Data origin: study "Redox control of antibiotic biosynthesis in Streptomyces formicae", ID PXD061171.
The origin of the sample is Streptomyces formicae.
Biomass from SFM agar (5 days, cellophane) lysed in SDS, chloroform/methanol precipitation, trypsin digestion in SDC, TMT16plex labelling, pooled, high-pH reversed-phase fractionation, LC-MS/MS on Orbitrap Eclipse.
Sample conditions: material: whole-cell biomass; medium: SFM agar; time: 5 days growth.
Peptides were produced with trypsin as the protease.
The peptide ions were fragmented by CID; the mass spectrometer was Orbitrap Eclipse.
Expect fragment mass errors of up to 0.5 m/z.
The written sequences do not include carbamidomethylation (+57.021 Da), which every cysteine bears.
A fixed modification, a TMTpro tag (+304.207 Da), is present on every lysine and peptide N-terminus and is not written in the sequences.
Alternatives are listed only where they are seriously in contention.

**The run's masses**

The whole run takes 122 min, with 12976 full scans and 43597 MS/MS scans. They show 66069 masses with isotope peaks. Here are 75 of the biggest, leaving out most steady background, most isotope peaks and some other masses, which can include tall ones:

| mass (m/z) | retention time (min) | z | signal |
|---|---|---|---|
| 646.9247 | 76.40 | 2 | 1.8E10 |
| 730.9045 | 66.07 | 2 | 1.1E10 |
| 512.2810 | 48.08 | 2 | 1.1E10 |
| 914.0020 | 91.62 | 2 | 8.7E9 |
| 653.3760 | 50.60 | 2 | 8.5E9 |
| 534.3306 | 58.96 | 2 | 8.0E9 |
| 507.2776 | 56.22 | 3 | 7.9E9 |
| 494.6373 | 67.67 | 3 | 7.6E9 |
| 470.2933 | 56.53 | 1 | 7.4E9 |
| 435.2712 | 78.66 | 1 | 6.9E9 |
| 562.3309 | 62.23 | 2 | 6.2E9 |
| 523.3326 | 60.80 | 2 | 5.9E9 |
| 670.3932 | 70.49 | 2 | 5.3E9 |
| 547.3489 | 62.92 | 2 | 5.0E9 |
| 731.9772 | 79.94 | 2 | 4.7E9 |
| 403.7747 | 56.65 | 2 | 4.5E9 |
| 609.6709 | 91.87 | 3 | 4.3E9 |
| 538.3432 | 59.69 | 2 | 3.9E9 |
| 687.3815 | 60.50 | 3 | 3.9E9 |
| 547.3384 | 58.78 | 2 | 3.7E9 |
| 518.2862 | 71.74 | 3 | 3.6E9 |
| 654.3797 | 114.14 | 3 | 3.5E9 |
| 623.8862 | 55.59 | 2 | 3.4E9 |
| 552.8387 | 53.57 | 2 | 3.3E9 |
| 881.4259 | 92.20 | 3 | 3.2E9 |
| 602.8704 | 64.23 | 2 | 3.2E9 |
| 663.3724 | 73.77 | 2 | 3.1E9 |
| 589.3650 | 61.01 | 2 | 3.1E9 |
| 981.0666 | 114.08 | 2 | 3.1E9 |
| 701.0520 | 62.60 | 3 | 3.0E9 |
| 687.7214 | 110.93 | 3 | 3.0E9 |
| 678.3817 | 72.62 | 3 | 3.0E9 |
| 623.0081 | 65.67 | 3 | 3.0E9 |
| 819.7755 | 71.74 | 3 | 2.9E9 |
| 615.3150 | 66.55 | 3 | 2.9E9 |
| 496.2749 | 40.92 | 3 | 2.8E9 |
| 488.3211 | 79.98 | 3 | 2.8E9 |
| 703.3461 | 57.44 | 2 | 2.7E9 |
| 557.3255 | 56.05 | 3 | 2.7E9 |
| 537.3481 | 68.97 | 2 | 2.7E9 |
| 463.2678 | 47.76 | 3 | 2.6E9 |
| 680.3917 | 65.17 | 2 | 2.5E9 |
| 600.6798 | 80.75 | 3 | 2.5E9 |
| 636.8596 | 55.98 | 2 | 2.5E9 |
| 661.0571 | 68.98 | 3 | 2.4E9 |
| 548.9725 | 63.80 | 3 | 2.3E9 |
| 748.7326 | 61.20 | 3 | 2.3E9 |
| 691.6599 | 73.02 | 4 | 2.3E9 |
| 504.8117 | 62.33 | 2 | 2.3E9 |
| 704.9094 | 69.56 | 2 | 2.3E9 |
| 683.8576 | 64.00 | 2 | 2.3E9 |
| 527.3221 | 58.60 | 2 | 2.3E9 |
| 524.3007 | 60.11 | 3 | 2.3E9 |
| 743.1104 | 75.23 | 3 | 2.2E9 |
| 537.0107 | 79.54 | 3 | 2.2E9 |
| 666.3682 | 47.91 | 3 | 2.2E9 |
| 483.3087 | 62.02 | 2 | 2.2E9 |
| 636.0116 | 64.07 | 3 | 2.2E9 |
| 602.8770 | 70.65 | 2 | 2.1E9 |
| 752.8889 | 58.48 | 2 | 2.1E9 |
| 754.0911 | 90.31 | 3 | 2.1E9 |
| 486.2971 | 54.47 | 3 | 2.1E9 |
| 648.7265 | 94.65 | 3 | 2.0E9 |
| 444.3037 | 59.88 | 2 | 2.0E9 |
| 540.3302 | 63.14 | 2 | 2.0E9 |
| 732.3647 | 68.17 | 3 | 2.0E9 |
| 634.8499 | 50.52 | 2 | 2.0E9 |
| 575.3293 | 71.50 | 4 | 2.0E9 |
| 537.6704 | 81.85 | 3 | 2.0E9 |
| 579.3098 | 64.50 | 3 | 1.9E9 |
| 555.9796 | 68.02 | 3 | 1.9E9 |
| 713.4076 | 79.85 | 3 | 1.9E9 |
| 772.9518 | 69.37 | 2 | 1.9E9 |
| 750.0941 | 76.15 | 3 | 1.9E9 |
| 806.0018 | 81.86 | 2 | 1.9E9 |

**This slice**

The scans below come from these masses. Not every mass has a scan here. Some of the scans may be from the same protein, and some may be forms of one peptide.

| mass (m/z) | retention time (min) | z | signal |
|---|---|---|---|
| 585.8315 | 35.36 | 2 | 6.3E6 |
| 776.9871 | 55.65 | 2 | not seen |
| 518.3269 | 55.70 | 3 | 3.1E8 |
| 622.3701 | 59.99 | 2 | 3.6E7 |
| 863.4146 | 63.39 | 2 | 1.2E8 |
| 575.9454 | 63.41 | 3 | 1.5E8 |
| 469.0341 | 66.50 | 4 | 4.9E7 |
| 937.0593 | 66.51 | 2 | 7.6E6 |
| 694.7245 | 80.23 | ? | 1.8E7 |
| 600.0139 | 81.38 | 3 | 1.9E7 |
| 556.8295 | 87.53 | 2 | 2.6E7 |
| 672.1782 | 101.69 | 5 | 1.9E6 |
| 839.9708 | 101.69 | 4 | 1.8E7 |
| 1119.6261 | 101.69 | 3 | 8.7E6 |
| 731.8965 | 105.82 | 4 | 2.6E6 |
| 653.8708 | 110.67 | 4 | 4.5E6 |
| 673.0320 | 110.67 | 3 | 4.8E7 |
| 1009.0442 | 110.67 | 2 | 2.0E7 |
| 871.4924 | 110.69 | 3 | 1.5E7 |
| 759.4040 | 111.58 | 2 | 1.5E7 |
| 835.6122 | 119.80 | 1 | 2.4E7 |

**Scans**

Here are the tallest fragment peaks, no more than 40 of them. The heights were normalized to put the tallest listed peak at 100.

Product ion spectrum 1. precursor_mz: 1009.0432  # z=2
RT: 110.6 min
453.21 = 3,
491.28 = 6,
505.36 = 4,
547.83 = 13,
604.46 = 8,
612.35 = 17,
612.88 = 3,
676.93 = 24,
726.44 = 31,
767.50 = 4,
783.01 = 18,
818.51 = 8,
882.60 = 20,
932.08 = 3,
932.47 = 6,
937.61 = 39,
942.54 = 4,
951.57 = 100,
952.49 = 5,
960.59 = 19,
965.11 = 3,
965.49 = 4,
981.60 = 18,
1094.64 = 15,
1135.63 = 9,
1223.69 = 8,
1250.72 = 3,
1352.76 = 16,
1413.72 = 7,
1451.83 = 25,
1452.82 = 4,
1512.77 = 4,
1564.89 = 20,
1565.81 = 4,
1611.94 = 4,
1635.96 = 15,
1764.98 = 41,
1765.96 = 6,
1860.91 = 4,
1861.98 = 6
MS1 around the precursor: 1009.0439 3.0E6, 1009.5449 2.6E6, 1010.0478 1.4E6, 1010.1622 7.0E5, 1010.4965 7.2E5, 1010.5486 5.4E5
Putative peptide: TVVYDVLEEVIAEHP, probability 99%
From: DNA-directed RNA polymerase subunit beta' (rpoC, A0A291QEE4)
Peaks accounted for:
453.21 = 3 "y4",
491.28 = 6 "unassigned",
505.36 = 4 "b2",
547.83 = 13 "unassigned",
604.46 = 8 "b3",
612.35 = 17 "unassigned",
612.88 = 3 "unassigned",
676.93 = 24 "unassigned",
726.44 = 31 "unassigned",
767.50 = 4 "b4",
783.01 = 18 "unassigned",
818.51 = 8 "unassigned",
882.60 = 20 "b5",
932.08 = 3 "unassigned",
932.47 = 6 "unassigned",
937.61 = 39 "unassigned",
942.54 = 4 "b14-H2O^2",
951.57 = 100 "b14^2",
952.49 = 5 "unassigned",
960.59 = 19 "unassigned",
965.11 = 3 "unassigned",
965.49 = 4 "unassigned",
981.60 = 18 "b6",
1094.64 = 15 "b7",
1135.63 = 9 "y10",
1223.69 = 8 "b8",
1250.72 = 3 "y11",
1352.76 = 16 "b9",
1413.72 = 7 "y12",
1451.83 = 25 "b10",
1452.82 = 4 "b10 M+1",
1512.77 = 4 "y13",
1564.89 = 20 "b11",
1565.81 = 4 "b11 M+1",
1611.94 = 4 "y14",
1635.96 = 15 "b12",
1764.98 = 41 "b13",
1765.96 = 6 "b13 M+1",
1860.91 = 4 "unassigned",
1861.98 = 6 "unassigned"

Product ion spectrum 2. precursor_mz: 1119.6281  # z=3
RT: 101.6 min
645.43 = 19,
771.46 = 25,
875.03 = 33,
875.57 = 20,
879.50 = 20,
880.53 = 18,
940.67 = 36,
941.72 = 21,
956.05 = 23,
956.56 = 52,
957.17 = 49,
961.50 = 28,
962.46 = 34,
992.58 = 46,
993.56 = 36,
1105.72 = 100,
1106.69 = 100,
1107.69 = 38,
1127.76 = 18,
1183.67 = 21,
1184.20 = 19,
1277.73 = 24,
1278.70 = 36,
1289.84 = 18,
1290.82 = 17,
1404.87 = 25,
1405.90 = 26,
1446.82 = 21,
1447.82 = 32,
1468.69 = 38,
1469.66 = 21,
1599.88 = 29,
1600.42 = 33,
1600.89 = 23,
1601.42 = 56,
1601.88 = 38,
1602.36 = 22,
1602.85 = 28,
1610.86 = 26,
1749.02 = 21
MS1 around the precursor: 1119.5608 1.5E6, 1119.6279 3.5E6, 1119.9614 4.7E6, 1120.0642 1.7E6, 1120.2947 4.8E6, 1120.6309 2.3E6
Putative peptide: ALFNELLPEDYPFVDYSVGKK, probability 90%
From: DNA-directed RNA polymerase subunit beta' (rpoC, A0A291QEE4)
Peaks accounted for:
645.43 = 19 "y6^2",
771.46 = 25 "unassigned",
875.03 = 33 "unassigned",
875.57 = 20 "unassigned",
879.50 = 20 "b5",
880.53 = 18 "unassigned",
940.67 = 36 "y3",
941.72 = 21 "y3 M+1",
956.05 = 23 "y11^2",
956.56 = 52 "unassigned",
957.17 = 49 "y19^3",
961.50 = 28 "unassigned",
962.46 = 34 "unassigned",
992.58 = 46 "b6",
993.56 = 36 "b6 M+1",
1105.72 = 100 "b7",
1106.69 = 100 "unassigned",
1107.69 = 38 "unassigned",
1127.76 = 18 "unassigned",
1183.67 = 21 "unassigned",
1184.20 = 19 "unassigned",
1277.73 = 24 "unassigned",
1278.70 = 36 "unassigned",
1289.84 = 18 "y6",
1290.82 = 17 "y6 M+1",
1404.87 = 25 "y7",
1405.90 = 26 "y7 M+1",
1446.82 = 21 "b10",
1447.82 = 32 "unassigned",
1468.69 = 38 "unassigned",
1469.66 = 21 "unassigned",
1599.88 = 29 "unassigned",
1600.42 = 33 "unassigned",
1600.89 = 23 "unassigned",
1601.42 = 56 "unassigned",
1601.88 = 38 "unassigned",
1602.36 = 22 "unassigned",
1602.85 = 28 "unassigned",
1610.86 = 26 "unassigned",
1749.02 = 21 "unassigned"

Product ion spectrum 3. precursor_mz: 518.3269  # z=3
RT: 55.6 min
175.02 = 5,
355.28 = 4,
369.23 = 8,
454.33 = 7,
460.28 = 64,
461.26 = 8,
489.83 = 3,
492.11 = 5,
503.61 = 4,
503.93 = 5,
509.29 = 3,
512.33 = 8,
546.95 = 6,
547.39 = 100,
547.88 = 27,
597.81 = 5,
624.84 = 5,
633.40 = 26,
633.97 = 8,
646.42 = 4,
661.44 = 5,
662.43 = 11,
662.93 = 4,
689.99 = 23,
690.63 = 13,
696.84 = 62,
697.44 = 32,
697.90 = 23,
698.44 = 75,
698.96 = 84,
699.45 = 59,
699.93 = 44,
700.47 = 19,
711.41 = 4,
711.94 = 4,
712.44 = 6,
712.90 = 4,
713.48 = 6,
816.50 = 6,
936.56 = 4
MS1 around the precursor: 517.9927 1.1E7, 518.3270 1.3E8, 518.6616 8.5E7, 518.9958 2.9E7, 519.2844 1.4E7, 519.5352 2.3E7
Putative peptide: KGLADTALR, probability 99%
From: DNA-directed RNA polymerase subunit beta' (rpoC, A0A291QEE4)
Peaks accounted for:
175.02 = 5 "y1",
355.28 = 4 "unassigned",
369.23 = 8 "b1^2",
454.33 = 7 "b3^2",
460.28 = 64 "y4",
461.26 = 8 "y4 M+1",
489.83 = 3 "b4^2",
492.11 = 5 "unassigned",
503.61 = 4 "unassigned",
503.93 = 5 "unassigned",
509.29 = 3 "unassigned",
512.33 = 8 "unassigned",
546.95 = 6 "unassigned",
547.39 = 100 "b5^2",
547.88 = 27 "unassigned",
597.81 = 5 "b6^2",
624.84 = 5 "unassigned",
633.40 = 26 "b7^2",
633.97 = 8 "unassigned",
646.42 = 4 "y6",
661.44 = 5 "unassigned",
662.43 = 11 "unassigned",
662.93 = 4 "unassigned",
689.99 = 23 "b8^2",
690.63 = 13 "unassigned",
696.84 = 62 "unassigned",
697.44 = 32 "unassigned",
697.90 = 23 "unassigned",
698.44 = 75 "unassigned",
698.96 = 84 "unassigned",
699.45 = 59 "unassigned",
699.93 = 44 "unassigned",
700.47 = 19 "unassigned",
711.41 = 4 "unassigned",
711.94 = 4 "unassigned",
712.44 = 6 "unassigned",
712.90 = 4 "unassigned",
713.48 = 6 "unassigned",
816.50 = 6 "y8",
936.56 = 4 "unassigned"

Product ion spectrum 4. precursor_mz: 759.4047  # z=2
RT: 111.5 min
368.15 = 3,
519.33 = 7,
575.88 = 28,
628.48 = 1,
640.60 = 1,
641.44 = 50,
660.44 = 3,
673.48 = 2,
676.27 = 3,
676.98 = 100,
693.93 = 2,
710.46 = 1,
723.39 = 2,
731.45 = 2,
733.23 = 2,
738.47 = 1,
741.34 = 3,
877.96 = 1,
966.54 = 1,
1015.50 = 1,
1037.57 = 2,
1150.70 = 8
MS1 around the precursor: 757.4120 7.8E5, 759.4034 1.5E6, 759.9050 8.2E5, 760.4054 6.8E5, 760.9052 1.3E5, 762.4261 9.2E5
Putative peptide: AFGSVAEAIMAF, probability 90%
From: DNA-directed RNA polymerase subunit beta' (rpoC, A0A291QEE4)
Peaks accounted for:
368.15 = 3 "y3",
519.33 = 7 "unassigned",
575.88 = 28 "unassigned",
628.48 = 1 "unassigned",
640.60 = 1 "unassigned",
641.44 = 50 "unassigned",
660.44 = 3 "unassigned",
673.48 = 2 "unassigned",
676.27 = 3 "unassigned",
676.98 = 100 "unassigned",
693.93 = 2 "unassigned",
710.46 = 1 "unassigned",
723.39 = 2 "unassigned",
731.45 = 2 "unassigned",
733.23 = 2 "unassigned",
738.47 = 1 "unassigned",
741.34 = 3 "unassigned",
877.96 = 1 "unassigned",
966.54 = 1 "b7",
1015.50 = 1 "unassigned",
1037.57 = 2 "b8",
1150.70 = 8 "b9"

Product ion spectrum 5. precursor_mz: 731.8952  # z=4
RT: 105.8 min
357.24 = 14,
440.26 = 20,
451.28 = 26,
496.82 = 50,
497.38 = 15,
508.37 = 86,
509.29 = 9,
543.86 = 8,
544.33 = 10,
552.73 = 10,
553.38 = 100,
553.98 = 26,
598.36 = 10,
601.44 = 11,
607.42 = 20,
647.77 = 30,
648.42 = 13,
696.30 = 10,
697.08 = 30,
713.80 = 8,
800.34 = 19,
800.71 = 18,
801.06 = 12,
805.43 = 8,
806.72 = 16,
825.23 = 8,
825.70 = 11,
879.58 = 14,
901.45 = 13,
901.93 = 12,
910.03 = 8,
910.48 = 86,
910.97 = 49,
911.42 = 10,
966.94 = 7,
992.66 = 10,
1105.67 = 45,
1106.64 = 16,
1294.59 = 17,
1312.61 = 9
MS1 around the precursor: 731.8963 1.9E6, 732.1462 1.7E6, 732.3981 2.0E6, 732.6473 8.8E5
Against scan 2, the neutral mass is about 432.31 Da lighter. The peaks in common include scan 2's b5, b6 and b7. Shifted by that mass: that scan's y3 to 508.37 (y2 here).
Putative peptide: ALFNELLPEDYPFVDYSVGK, probability 90%
From: DNA-directed RNA polymerase subunit beta' (rpoC, A0A291QEE4)
Peaks accounted for:
357.24 = 14 "unassigned",
440.26 = 20 "b5^2",
451.28 = 26 "y1",
496.82 = 50 "b6^2",
497.38 = 15 "unassigned",
508.37 = 86 "y2",
509.29 = 9 "y2 M+1",
543.86 = 8 "unassigned",
544.33 = 10 "unassigned",
552.73 = 10 "unassigned",
553.38 = 100 "b7^2",
553.98 = 26 "unassigned",
598.36 = 10 "unassigned",
601.44 = 11 "unassigned",
607.42 = 20 "y3",
647.77 = 30 "unassigned",
648.42 = 13 "unassigned",
696.30 = 10 "unassigned",
697.08 = 30 "unassigned",
713.80 = 8 "unassigned",
800.34 = 19 "unassigned",
800.71 = 18 "unassigned",
801.06 = 12 "unassigned",
805.43 = 8 "b11^2",
806.72 = 16 "unassigned",
825.23 = 8 "unassigned",
825.70 = 11 "unassigned",
879.58 = 14 "b5",
901.45 = 13 "y13-H2O^2",
901.93 = 12 "unassigned",
910.03 = 8 "unassigned",
910.48 = 86 "y13^2",
910.97 = 49 "unassigned",
911.42 = 10 "unassigned",
966.94 = 7 "y14^2",
992.66 = 10 "b6",
1105.67 = 45 "b7",
1106.64 = 16 "b7 M+1",
1294.59 = 17 "unassigned",
1312.61 = 9 "unassigned"

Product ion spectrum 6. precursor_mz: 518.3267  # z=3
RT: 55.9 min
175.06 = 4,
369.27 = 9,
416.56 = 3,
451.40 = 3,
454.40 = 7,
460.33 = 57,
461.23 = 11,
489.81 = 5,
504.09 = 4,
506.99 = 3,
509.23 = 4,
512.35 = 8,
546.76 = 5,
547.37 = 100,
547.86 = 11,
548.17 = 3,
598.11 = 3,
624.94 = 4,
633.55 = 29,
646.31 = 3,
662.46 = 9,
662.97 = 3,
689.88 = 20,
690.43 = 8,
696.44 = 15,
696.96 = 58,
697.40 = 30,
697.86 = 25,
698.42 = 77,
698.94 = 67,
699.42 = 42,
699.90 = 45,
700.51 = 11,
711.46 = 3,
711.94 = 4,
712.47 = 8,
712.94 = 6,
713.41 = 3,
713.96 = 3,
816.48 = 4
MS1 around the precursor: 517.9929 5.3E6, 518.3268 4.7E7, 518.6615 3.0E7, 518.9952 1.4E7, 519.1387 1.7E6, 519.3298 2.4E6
The same precursor as scan 3 and at about the same time. Shared peaks include that scan's b5^2, b6^2, b7^2, b8^2, y1, y4, y6 and y8.
Putative peptide: KGLADTALR, probability 99%
From: DNA-directed RNA polymerase subunit beta' (rpoC, A0A291QEE4)
Peaks accounted for:
175.06 = 4 "y1",
369.27 = 9 "b1^2",
416.56 = 3 "unassigned",
451.40 = 3 "unassigned",
454.40 = 7 "b3^2",
460.33 = 57 "y4",
461.23 = 11 "y4 M+1",
489.81 = 5 "b4^2",
504.09 = 4 "unassigned",
506.99 = 3 "unassigned",
509.23 = 4 "unassigned",
512.35 = 8 "precursor-H2O^3",
546.76 = 5 "unassigned",
547.37 = 100 "b5^2",
547.86 = 11 "unassigned",
548.17 = 3 "unassigned",
598.11 = 3 "b6^2",
624.94 = 4 "unassigned",
633.55 = 29 "b7^2",
646.31 = 3 "y6",
662.46 = 9 "unassigned",
662.97 = 3 "unassigned",
689.88 = 20 "b8^2",
690.43 = 8 "unassigned",
696.44 = 15 "unassigned",
696.96 = 58 "unassigned",
697.40 = 30 "unassigned",
697.86 = 25 "unassigned",
698.42 = 77 "unassigned",
698.94 = 67 "unassigned",
699.42 = 42 "unassigned",
699.90 = 45 "unassigned",
700.51 = 11 "unassigned",
711.46 = 3 "unassigned",
711.94 = 4 "unassigned",
712.47 = 8 "unassigned",
712.94 = 6 "unassigned",
713.41 = 3 "unassigned",
713.96 = 3 "unassigned",
816.48 = 4 "y8"

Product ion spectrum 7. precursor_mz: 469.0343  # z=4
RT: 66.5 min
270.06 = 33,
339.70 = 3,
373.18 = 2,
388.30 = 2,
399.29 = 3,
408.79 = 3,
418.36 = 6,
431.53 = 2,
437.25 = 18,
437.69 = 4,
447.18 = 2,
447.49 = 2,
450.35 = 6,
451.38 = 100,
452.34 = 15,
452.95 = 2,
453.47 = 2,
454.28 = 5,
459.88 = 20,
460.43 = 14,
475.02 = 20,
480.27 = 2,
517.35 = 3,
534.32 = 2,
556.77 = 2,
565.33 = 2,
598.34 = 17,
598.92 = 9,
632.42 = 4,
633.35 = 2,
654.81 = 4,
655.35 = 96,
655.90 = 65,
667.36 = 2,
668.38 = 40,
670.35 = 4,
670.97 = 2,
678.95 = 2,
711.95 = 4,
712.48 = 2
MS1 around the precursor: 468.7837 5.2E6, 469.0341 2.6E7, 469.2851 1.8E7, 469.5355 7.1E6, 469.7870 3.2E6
Putative peptide: LVDLNHAQNIK, probability 99%
From: DNA-directed RNA polymerase subunit beta' (rpoC, A0A291QEE4)
Peaks accounted for:
270.06 = 33 "unassigned",
339.70 = 3 "unassigned",
373.18 = 2 "unassigned",
388.30 = 2 "unassigned",
399.29 = 3 "unassigned",
408.79 = 3 "unassigned",
418.36 = 6 "b1",
431.53 = 2 "unassigned",
437.25 = 18 "unassigned",
437.69 = 4 "unassigned",
447.18 = 2 "unassigned",
447.49 = 2 "unassigned",
450.35 = 6 "unassigned",
451.38 = 100 "y1",
452.34 = 15 "y1 M+1",
452.95 = 2 "unassigned",
453.47 = 2 "unassigned",
454.28 = 5 "unassigned",
459.88 = 20 "unassigned",
460.43 = 14 "unassigned",
475.02 = 20 "unassigned",
480.27 = 2 "unassigned",
517.35 = 3 "b2",
534.32 = 2 "unassigned",
556.77 = 2 "unassigned",
565.33 = 2 "unassigned",
598.34 = 17 "b8^2",
598.92 = 9 "unassigned",
632.42 = 4 "b3",
633.35 = 2 "b3 M+1",
654.81 = 4 "unassigned",
655.35 = 96 "b9^2",
655.90 = 65 "unassigned",
667.36 = 2 "unassigned",
668.38 = 40 "unassigned",
670.35 = 4 "unassigned",
670.97 = 2 "unassigned",
678.95 = 2 "unassigned",
711.95 = 4 "b10^2",
712.48 = 2 "unassigned"

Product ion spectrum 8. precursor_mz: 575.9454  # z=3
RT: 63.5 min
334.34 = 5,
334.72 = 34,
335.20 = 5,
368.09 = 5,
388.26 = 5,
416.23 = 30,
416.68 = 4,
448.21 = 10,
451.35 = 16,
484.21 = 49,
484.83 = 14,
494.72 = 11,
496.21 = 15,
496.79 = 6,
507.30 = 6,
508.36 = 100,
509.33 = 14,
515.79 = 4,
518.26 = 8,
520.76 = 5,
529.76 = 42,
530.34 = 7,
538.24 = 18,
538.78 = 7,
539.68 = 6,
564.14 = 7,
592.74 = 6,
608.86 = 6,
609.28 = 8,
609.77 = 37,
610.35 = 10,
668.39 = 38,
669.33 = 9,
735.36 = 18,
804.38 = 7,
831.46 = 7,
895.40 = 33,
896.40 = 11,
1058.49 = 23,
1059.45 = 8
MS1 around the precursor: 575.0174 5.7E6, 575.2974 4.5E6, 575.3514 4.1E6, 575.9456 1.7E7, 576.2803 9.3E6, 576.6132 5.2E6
Putative peptide: DWECYCGK, probability 99%
From: DNA-directed RNA polymerase subunit beta' (rpoC, A0A291QEE4)
Peaks accounted for:
334.34 = 5 "unassigned",
334.72 = 34 "y3^2",
335.20 = 5 "unassigned",
368.09 = 5 "unassigned",
388.26 = 5 "unassigned",
416.23 = 30 "y4^2",
416.68 = 4 "unassigned",
448.21 = 10 "b4^2",
451.35 = 16 "y1",
484.21 = 49 "unassigned",
484.83 = 14 "unassigned",
494.72 = 11 "unassigned",
496.21 = 15 "y5^2",
496.79 = 6 "unassigned",
507.30 = 6 "unassigned",
508.36 = 100 "y2",
509.33 = 14 "y2 M+1",
515.79 = 4 "unassigned",
518.26 = 8 "unassigned",
520.76 = 5 "b5-H2O^2",
529.76 = 42 "b5^2",
530.34 = 7 "unassigned",
538.24 = 18 "unassigned",
538.78 = 7 "unassigned",
539.68 = 6 "unassigned",
564.14 = 7 "unassigned",
592.74 = 6 "unassigned",
608.86 = 6 "unassigned",
609.28 = 8 "unassigned",
609.77 = 37 "b6^2",
610.35 = 10 "unassigned",
668.39 = 38 "y3",
669.33 = 9 "y3 M+1",
735.36 = 18 "b3",
804.38 = 7 "unassigned",
831.46 = 7 "y4",
895.40 = 33 "b4",
896.40 = 11 "b4 M+1",
1058.49 = 23 "b5",
1059.45 = 8 "b5 M+1"

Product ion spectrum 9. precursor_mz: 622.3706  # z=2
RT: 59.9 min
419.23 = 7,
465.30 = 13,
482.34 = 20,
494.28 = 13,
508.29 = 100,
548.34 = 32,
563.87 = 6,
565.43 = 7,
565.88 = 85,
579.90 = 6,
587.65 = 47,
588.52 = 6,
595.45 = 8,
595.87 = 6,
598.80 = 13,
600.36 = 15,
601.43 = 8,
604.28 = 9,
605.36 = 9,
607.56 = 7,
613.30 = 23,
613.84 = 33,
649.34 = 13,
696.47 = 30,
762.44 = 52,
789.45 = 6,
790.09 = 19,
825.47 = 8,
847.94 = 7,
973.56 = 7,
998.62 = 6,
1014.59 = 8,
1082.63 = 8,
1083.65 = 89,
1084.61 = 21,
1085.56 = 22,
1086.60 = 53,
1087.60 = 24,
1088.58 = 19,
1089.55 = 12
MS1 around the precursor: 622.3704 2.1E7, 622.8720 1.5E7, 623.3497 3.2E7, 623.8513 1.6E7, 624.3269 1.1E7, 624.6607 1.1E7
Putative peptide: NETIPRPI, probability 99%
From: DNA-directed RNA polymerase subunit beta' (rpoC, A0A291QEE4)
Peaks accounted for:
419.23 = 7 "b1",
465.30 = 13 "y4-NH3",
482.34 = 20 "y4",
494.28 = 13 "unassigned",
508.29 = 100 "b6^2",
548.34 = 32 "b2",
563.87 = 6 "unassigned",
565.43 = 7 "unassigned",
565.88 = 85 "unassigned",
579.90 = 6 "unassigned",
587.65 = 47 "unassigned",
588.52 = 6 "unassigned",
595.45 = 8 "y5",
595.87 = 6 "unassigned",
598.80 = 13 "unassigned",
600.36 = 15 "unassigned",
601.43 = 8 "unassigned",
604.28 = 9 "unassigned",
605.36 = 9 "unassigned",
607.56 = 7 "unassigned",
613.30 = 23 "unassigned",
613.84 = 33 "precursor-H2O^2",
649.34 = 13 "b3",
696.47 = 30 "y6",
762.44 = 52 "b4",
789.45 = 6 "unassigned",
790.09 = 19 "unassigned",
825.47 = 8 "y7",
847.94 = 7 "unassigned",
973.56 = 7 "unassigned",
998.62 = 6 "b6-NH3",
1014.59 = 8 "unassigned",
1082.63 = 8 "unassigned",
1083.65 = 89 "unassigned",
1084.61 = 21 "unassigned",
1085.56 = 22 "unassigned",
1086.60 = 53 "unassigned",
1087.60 = 24 "unassigned",
1088.58 = 19 "unassigned",
1089.55 = 12 "unassigned"

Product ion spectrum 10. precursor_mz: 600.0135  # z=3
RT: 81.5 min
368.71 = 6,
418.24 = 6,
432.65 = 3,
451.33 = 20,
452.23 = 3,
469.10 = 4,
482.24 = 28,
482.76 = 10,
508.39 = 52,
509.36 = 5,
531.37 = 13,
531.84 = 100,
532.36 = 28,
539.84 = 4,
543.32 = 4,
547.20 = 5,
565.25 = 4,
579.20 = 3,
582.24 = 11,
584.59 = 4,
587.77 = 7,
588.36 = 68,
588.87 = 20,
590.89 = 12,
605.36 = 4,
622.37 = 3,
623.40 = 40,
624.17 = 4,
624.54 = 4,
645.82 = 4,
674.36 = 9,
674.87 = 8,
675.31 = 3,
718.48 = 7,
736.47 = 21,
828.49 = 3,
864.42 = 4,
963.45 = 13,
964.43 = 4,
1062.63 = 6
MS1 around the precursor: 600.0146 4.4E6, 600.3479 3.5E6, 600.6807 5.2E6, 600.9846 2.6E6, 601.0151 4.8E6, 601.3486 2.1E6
Putative peptide: MLAEDVVIDGK, probability 99%
From: DNA-directed RNA polymerase subunit beta' (rpoC, A0A291QEE4)
Peaks accounted for:
368.71 = 6 "y4^2",
418.24 = 6 "y5^2",
432.65 = 3 "b5^2",
451.33 = 20 "y1",
452.23 = 3 "y1 M+1",
469.10 = 4 "unassigned",
482.24 = 28 "b6^2",
482.76 = 10 "unassigned",
508.39 = 52 "y2",
509.36 = 5 "y2 M+1",
531.37 = 13 "b2-H2O",
531.84 = 100 "b7^2",
532.36 = 28 "unassigned",
539.84 = 4 "unassigned",
543.32 = 4 "unassigned",
547.20 = 5 "unassigned",
565.25 = 4 "unassigned",
579.20 = 3 "unassigned",
582.24 = 11 "unassigned",
584.59 = 4 "unassigned",
587.77 = 7 "unassigned",
588.36 = 68 "b8^2",
588.87 = 20 "unassigned",
590.89 = 12 "unassigned",
605.36 = 4 "y3-H2O",
622.37 = 3 "unassigned",
623.40 = 40 "y3",
624.17 = 4 "unassigned",
624.54 = 4 "unassigned",
645.82 = 4 "b9^2",
674.36 = 9 "b10^2",
674.87 = 8 "unassigned",
675.31 = 3 "unassigned",
718.48 = 7 "y4-H2O",
736.47 = 21 "y4",
828.49 = 3 "unassigned",
864.42 = 4 "b5",
963.45 = 13 "b6",
964.43 = 4 "b6 M+1",
1062.63 = 6 "b7"

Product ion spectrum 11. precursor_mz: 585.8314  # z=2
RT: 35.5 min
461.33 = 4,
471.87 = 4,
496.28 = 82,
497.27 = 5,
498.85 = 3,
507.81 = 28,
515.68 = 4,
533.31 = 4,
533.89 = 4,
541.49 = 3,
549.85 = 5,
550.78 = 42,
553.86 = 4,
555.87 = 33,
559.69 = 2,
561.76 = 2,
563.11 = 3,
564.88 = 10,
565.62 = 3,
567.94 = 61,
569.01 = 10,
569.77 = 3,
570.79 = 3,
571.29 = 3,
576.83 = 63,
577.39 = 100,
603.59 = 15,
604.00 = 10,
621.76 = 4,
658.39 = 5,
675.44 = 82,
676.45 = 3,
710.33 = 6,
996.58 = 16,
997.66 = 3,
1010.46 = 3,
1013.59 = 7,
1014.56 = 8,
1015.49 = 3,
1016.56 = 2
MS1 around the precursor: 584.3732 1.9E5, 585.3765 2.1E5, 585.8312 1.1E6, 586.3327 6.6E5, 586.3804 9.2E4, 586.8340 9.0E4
Putative peptide: RVDYSAR, probability 80%
From: DNA-directed RNA polymerase subunit beta' (rpoC, A0A291QEE4), if the peptide is right
Peaks accounted for:
461.33 = 4 "b1",
471.87 = 4 "unassigned",
496.28 = 82 "y4",
497.27 = 5 "y4 M+1",
498.85 = 3 "unassigned",
507.81 = 28 "unassigned",
515.68 = 4 "unassigned",
533.31 = 4 "unassigned",
533.89 = 4 "unassigned",
541.49 = 3 "unassigned",
549.85 = 5 "unassigned",
550.78 = 42 "unassigned",
553.86 = 4 "unassigned",
555.87 = 33 "unassigned",
559.69 = 2 "unassigned",
561.76 = 2 "unassigned",
563.11 = 3 "unassigned",
564.88 = 10 "unassigned",
565.62 = 3 "unassigned",
567.94 = 61 "unassigned",
569.01 = 10 "unassigned",
569.77 = 3 "unassigned",
570.79 = 3 "unassigned",
571.29 = 3 "unassigned",
576.83 = 63 "precursor-H2O^2",
577.39 = 100 "unassigned",
603.59 = 15 "unassigned",
604.00 = 10 "unassigned",
621.76 = 4 "unassigned",
658.39 = 5 "b3-NH3",
675.44 = 82 "b3",
676.45 = 3 "b3 M+1",
710.33 = 6 "y6",
996.58 = 16 "b6",
997.66 = 3 "b6 M+1",
1010.46 = 3 "unassigned",
1013.59 = 7 "unassigned",
1014.56 = 8 "unassigned",
1015.49 = 3 "unassigned",
1016.56 = 2 "unassigned"

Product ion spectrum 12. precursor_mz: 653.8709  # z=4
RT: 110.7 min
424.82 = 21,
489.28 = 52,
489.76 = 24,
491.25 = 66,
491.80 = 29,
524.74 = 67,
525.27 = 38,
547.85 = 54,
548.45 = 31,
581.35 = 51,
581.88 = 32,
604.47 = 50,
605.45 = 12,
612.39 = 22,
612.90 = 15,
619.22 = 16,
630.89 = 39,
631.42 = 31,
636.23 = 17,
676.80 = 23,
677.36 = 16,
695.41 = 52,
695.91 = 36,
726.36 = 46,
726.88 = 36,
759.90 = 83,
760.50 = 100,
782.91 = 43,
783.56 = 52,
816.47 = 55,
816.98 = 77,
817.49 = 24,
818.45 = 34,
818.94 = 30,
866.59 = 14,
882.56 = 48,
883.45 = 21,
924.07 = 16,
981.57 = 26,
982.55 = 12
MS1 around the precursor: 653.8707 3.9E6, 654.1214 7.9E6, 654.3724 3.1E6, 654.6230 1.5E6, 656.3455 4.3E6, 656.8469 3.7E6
Against scan 1, the neutral mass is about 595.38 Da heavier. The two peak together, so the shorter may have broken off the longer in the ion source. Recurring here: scan 1's b3, b5 and b6.
Putative peptide: TVVYDVLEEVIAEHPVLLNR, probability 99%
From: DNA-directed RNA polymerase subunit beta' (rpoC, A0A291QEE4)
Peaks accounted for:
424.82 = 21 "y7^2",
489.28 = 52 "unassigned",
489.76 = 24 "unassigned",
491.25 = 66 "unassigned",
491.80 = 29 "unassigned",
524.74 = 67 "unassigned",
525.27 = 38 "unassigned",
547.85 = 54 "unassigned",
548.45 = 31 "unassigned",
581.35 = 51 "y10^2",
581.88 = 32 "unassigned",
604.47 = 50 "b3",
605.45 = 12 "b3 M+1",
612.39 = 22 "b8^2",
612.90 = 15 "unassigned",
619.22 = 16 "unassigned",
630.89 = 39 "y11^2",
631.42 = 31 "unassigned",
636.23 = 17 "unassigned",
676.80 = 23 "unassigned",
677.36 = 16 "unassigned",
695.41 = 52 "y12^2",
695.91 = 36 "unassigned",
726.36 = 46 "b10^2",
726.88 = 36 "unassigned",
759.90 = 83 "y13^2",
760.50 = 100 "unassigned",
782.91 = 43 "b11^2",
783.56 = 52 "unassigned",
816.47 = 55 "y14^2",
816.98 = 77 "unassigned",
817.49 = 24 "unassigned",
818.45 = 34 "b12^2",
818.94 = 30 "unassigned",
866.59 = 14 "unassigned",
882.56 = 48 "b5",
883.45 = 21 "b5 M+1",
924.07 = 16 "unassigned",
981.57 = 26 "b6",
982.55 = 12 "b6 M+1"

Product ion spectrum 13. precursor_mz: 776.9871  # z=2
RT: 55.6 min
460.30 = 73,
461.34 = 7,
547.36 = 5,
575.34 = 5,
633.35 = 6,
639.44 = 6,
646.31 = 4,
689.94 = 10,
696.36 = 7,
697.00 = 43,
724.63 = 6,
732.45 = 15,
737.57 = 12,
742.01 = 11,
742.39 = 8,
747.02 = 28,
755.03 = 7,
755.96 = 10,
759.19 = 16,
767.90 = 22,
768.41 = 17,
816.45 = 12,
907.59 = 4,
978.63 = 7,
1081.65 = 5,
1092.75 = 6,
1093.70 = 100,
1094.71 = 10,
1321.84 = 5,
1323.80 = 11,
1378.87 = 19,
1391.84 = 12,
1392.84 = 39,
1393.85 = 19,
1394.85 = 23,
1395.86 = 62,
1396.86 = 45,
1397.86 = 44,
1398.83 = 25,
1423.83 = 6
The same neutral mass as scan 3, in a different charge state and at about the same time. Shared peaks include scan 3's b5^2, b7^2, b8^2, y4, y6 and y8.
Putative peptide: KGLADTALR, probability 99%
From: DNA-directed RNA polymerase subunit beta' (rpoC, A0A291QEE4)
Peaks accounted for:
460.30 = 73 "y4",
461.34 = 7 "y4 M+1",
547.36 = 5 "b5^2",
575.34 = 5 "y5",
633.35 = 6 "b7^2",
639.44 = 6 "unassigned",
646.31 = 4 "y6",
689.94 = 10 "b8^2",
696.36 = 7 "unassigned",
697.00 = 43 "unassigned",
724.63 = 6 "unassigned",
732.45 = 15 "unassigned",
737.57 = 12 "b1",
742.01 = 11 "unassigned",
742.39 = 8 "y7-NH3",
747.02 = 28 "unassigned",
755.03 = 7 "unassigned",
755.96 = 10 "unassigned",
759.19 = 16 "unassigned",
767.90 = 22 "precursor-H2O^2",
768.41 = 17 "unassigned",
816.45 = 12 "y8",
907.59 = 4 "b3",
978.63 = 7 "b4",
1081.65 = 5 "unassigned",
1092.75 = 6 "unassigned",
1093.70 = 100 "b5",
1094.71 = 10 "b5 M+1",
1321.84 = 5 "unassigned",
1323.80 = 11 "unassigned",
1378.87 = 19 "b8",
1391.84 = 12 "unassigned",
1392.84 = 39 "unassigned",
1393.85 = 19 "unassigned",
1394.85 = 23 "unassigned",
1395.86 = 62 "unassigned",
1396.86 = 45 "unassigned",
1397.86 = 44 "unassigned",
1398.83 = 25 "unassigned",
1423.83 = 6 "unassigned"

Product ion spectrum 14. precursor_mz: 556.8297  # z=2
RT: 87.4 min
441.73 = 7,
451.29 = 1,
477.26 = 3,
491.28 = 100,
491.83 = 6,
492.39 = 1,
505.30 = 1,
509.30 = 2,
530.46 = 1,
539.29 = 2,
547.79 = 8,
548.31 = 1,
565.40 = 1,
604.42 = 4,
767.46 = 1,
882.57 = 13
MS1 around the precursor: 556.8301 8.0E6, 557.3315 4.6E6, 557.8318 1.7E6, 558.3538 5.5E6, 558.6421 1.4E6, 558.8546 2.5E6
Against scan 1, this peptide measures about 904.43 Da lighter. Shared peaks include scan 1's b3, b4 and b5.
Putative peptide: TVVYDVL, probability 98%
From: DNA-directed RNA polymerase subunit beta' (rpoC, A0A291QEE4)
Peaks accounted for:
441.73 = 7 "unassigned",
451.29 = 1 "unassigned",
477.26 = 3 "a2",
491.28 = 100 "y4-H2O",
491.83 = 6 "unassigned",
492.39 = 1 "unassigned",
505.30 = 1 "unassigned",
509.30 = 2 "unassigned",
530.46 = 1 "unassigned",
539.29 = 2 "unassigned",
547.79 = 8 "precursor-H2O^2",
548.31 = 1 "unassigned",
565.40 = 1 "unassigned",
604.42 = 4 "b3",
767.46 = 1 "b4",
882.57 = 13 "b5"

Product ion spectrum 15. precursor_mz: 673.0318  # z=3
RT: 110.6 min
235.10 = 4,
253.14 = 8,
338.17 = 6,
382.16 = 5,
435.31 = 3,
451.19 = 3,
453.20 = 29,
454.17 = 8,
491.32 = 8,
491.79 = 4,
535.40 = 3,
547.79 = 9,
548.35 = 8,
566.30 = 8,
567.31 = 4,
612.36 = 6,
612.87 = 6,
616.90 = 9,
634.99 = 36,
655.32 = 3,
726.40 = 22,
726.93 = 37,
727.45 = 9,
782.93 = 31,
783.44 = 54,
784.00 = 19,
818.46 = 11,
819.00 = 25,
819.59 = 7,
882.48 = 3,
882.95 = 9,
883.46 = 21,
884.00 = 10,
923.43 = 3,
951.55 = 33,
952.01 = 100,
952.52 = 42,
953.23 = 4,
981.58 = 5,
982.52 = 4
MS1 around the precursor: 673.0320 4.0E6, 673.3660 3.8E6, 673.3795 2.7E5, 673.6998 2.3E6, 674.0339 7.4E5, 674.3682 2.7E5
The same neutral mass as scan 1, at another charge and at about the same time. Recurring here: that scan's b5, b6, b14^2 and y4.
Putative peptide: TVVYDVLEEVIAEHP, probability 90%
From: DNA-directed RNA polymerase subunit beta' (rpoC, A0A291QEE4)
Peaks accounted for:
235.10 = 4 "y2-H2O",
253.14 = 8 "y2",
338.17 = 6 "unassigned",
382.16 = 5 "y3",
435.31 = 3 "y4-H2O",
451.19 = 3 "unassigned",
453.20 = 29 "y4",
454.17 = 8 "y4 M+1",
491.32 = 8 "unassigned",
491.79 = 4 "unassigned",
535.40 = 3 "unassigned",
547.79 = 9 "b7^2",
548.35 = 8 "unassigned",
566.30 = 8 "y5",
567.31 = 4 "unassigned",
612.36 = 6 "b8^2",
612.87 = 6 "unassigned",
616.90 = 9 "y11-H2O^2",
634.99 = 36 "unassigned",
655.32 = 3 "unassigned",
726.40 = 22 "b10^2",
726.93 = 37 "unassigned",
727.45 = 9 "unassigned",
782.93 = 31 "unassigned",
783.44 = 54 "b11^2",
784.00 = 19 "unassigned",
818.46 = 11 "b12^2",
819.00 = 25 "unassigned",
819.59 = 7 "unassigned",
882.48 = 3 "b5",
882.95 = 9 "unassigned",
883.46 = 21 "b13^2",
884.00 = 10 "unassigned",
923.43 = 3 "y8",
951.55 = 33 "b14^2",
952.01 = 100 "unassigned",
952.52 = 42 "unassigned",
953.23 = 4 "unassigned",
981.58 = 5 "b6",
982.52 = 4 "unassigned"

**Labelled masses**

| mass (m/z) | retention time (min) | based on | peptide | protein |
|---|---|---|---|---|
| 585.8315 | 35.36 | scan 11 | RVDYSAR (uncertain) | rpoC, if the peptide is right |
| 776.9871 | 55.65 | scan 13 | KGLADTALR | rpoC |
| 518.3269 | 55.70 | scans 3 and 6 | KGLADTALR | rpoC |
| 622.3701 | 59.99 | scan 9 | NETIPRPI | rpoC |
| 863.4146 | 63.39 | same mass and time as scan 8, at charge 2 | DWECYCGK | rpoC |
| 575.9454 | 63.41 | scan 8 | DWECYCGK | rpoC |
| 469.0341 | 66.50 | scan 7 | LVDLNHAQNIK | rpoC |
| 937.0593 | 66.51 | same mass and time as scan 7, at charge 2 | LVDLNHAQNIK | rpoC |
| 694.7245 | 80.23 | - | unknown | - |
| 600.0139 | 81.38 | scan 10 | MLAEDVVIDGK | rpoC |
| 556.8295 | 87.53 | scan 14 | TVVYDVL | rpoC |
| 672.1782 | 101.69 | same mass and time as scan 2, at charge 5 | ALFNELLPEDYPFVDYSVGKK | rpoC |
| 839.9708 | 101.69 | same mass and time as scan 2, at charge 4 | ALFNELLPEDYPFVDYSVGKK | rpoC |
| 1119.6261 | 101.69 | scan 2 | ALFNELLPEDYPFVDYSVGKK | rpoC |
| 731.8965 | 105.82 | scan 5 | ALFNELLPEDYPFVDYSVGK | rpoC |
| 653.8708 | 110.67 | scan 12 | TVVYDVLEEVIAEHPVLLNR | rpoC |
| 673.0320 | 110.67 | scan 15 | TVVYDVLEEVIAEHP | rpoC |
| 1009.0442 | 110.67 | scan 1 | TVVYDVLEEVIAEHP | rpoC |
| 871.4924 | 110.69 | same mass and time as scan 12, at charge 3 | TVVYDVLEEVIAEHPVLLNR | rpoC |
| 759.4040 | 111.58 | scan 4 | AFGSVAEAIMAF | rpoC |
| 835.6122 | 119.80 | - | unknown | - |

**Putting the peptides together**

- Scans 1, 2, 3, 4, 5, 6, 7, 8, 9, 10, 12, 13, 14 and 15: 11 peptides of DNA-directed RNA polymerase subunit beta' (rpoC, A0A291QEE4). These scans cover residues 57-64, 460-470, 481-500, 603-614, 666-686, 824-831, 853-861 and 919-929 of its 1299 residues. Scan 11 may belong here too.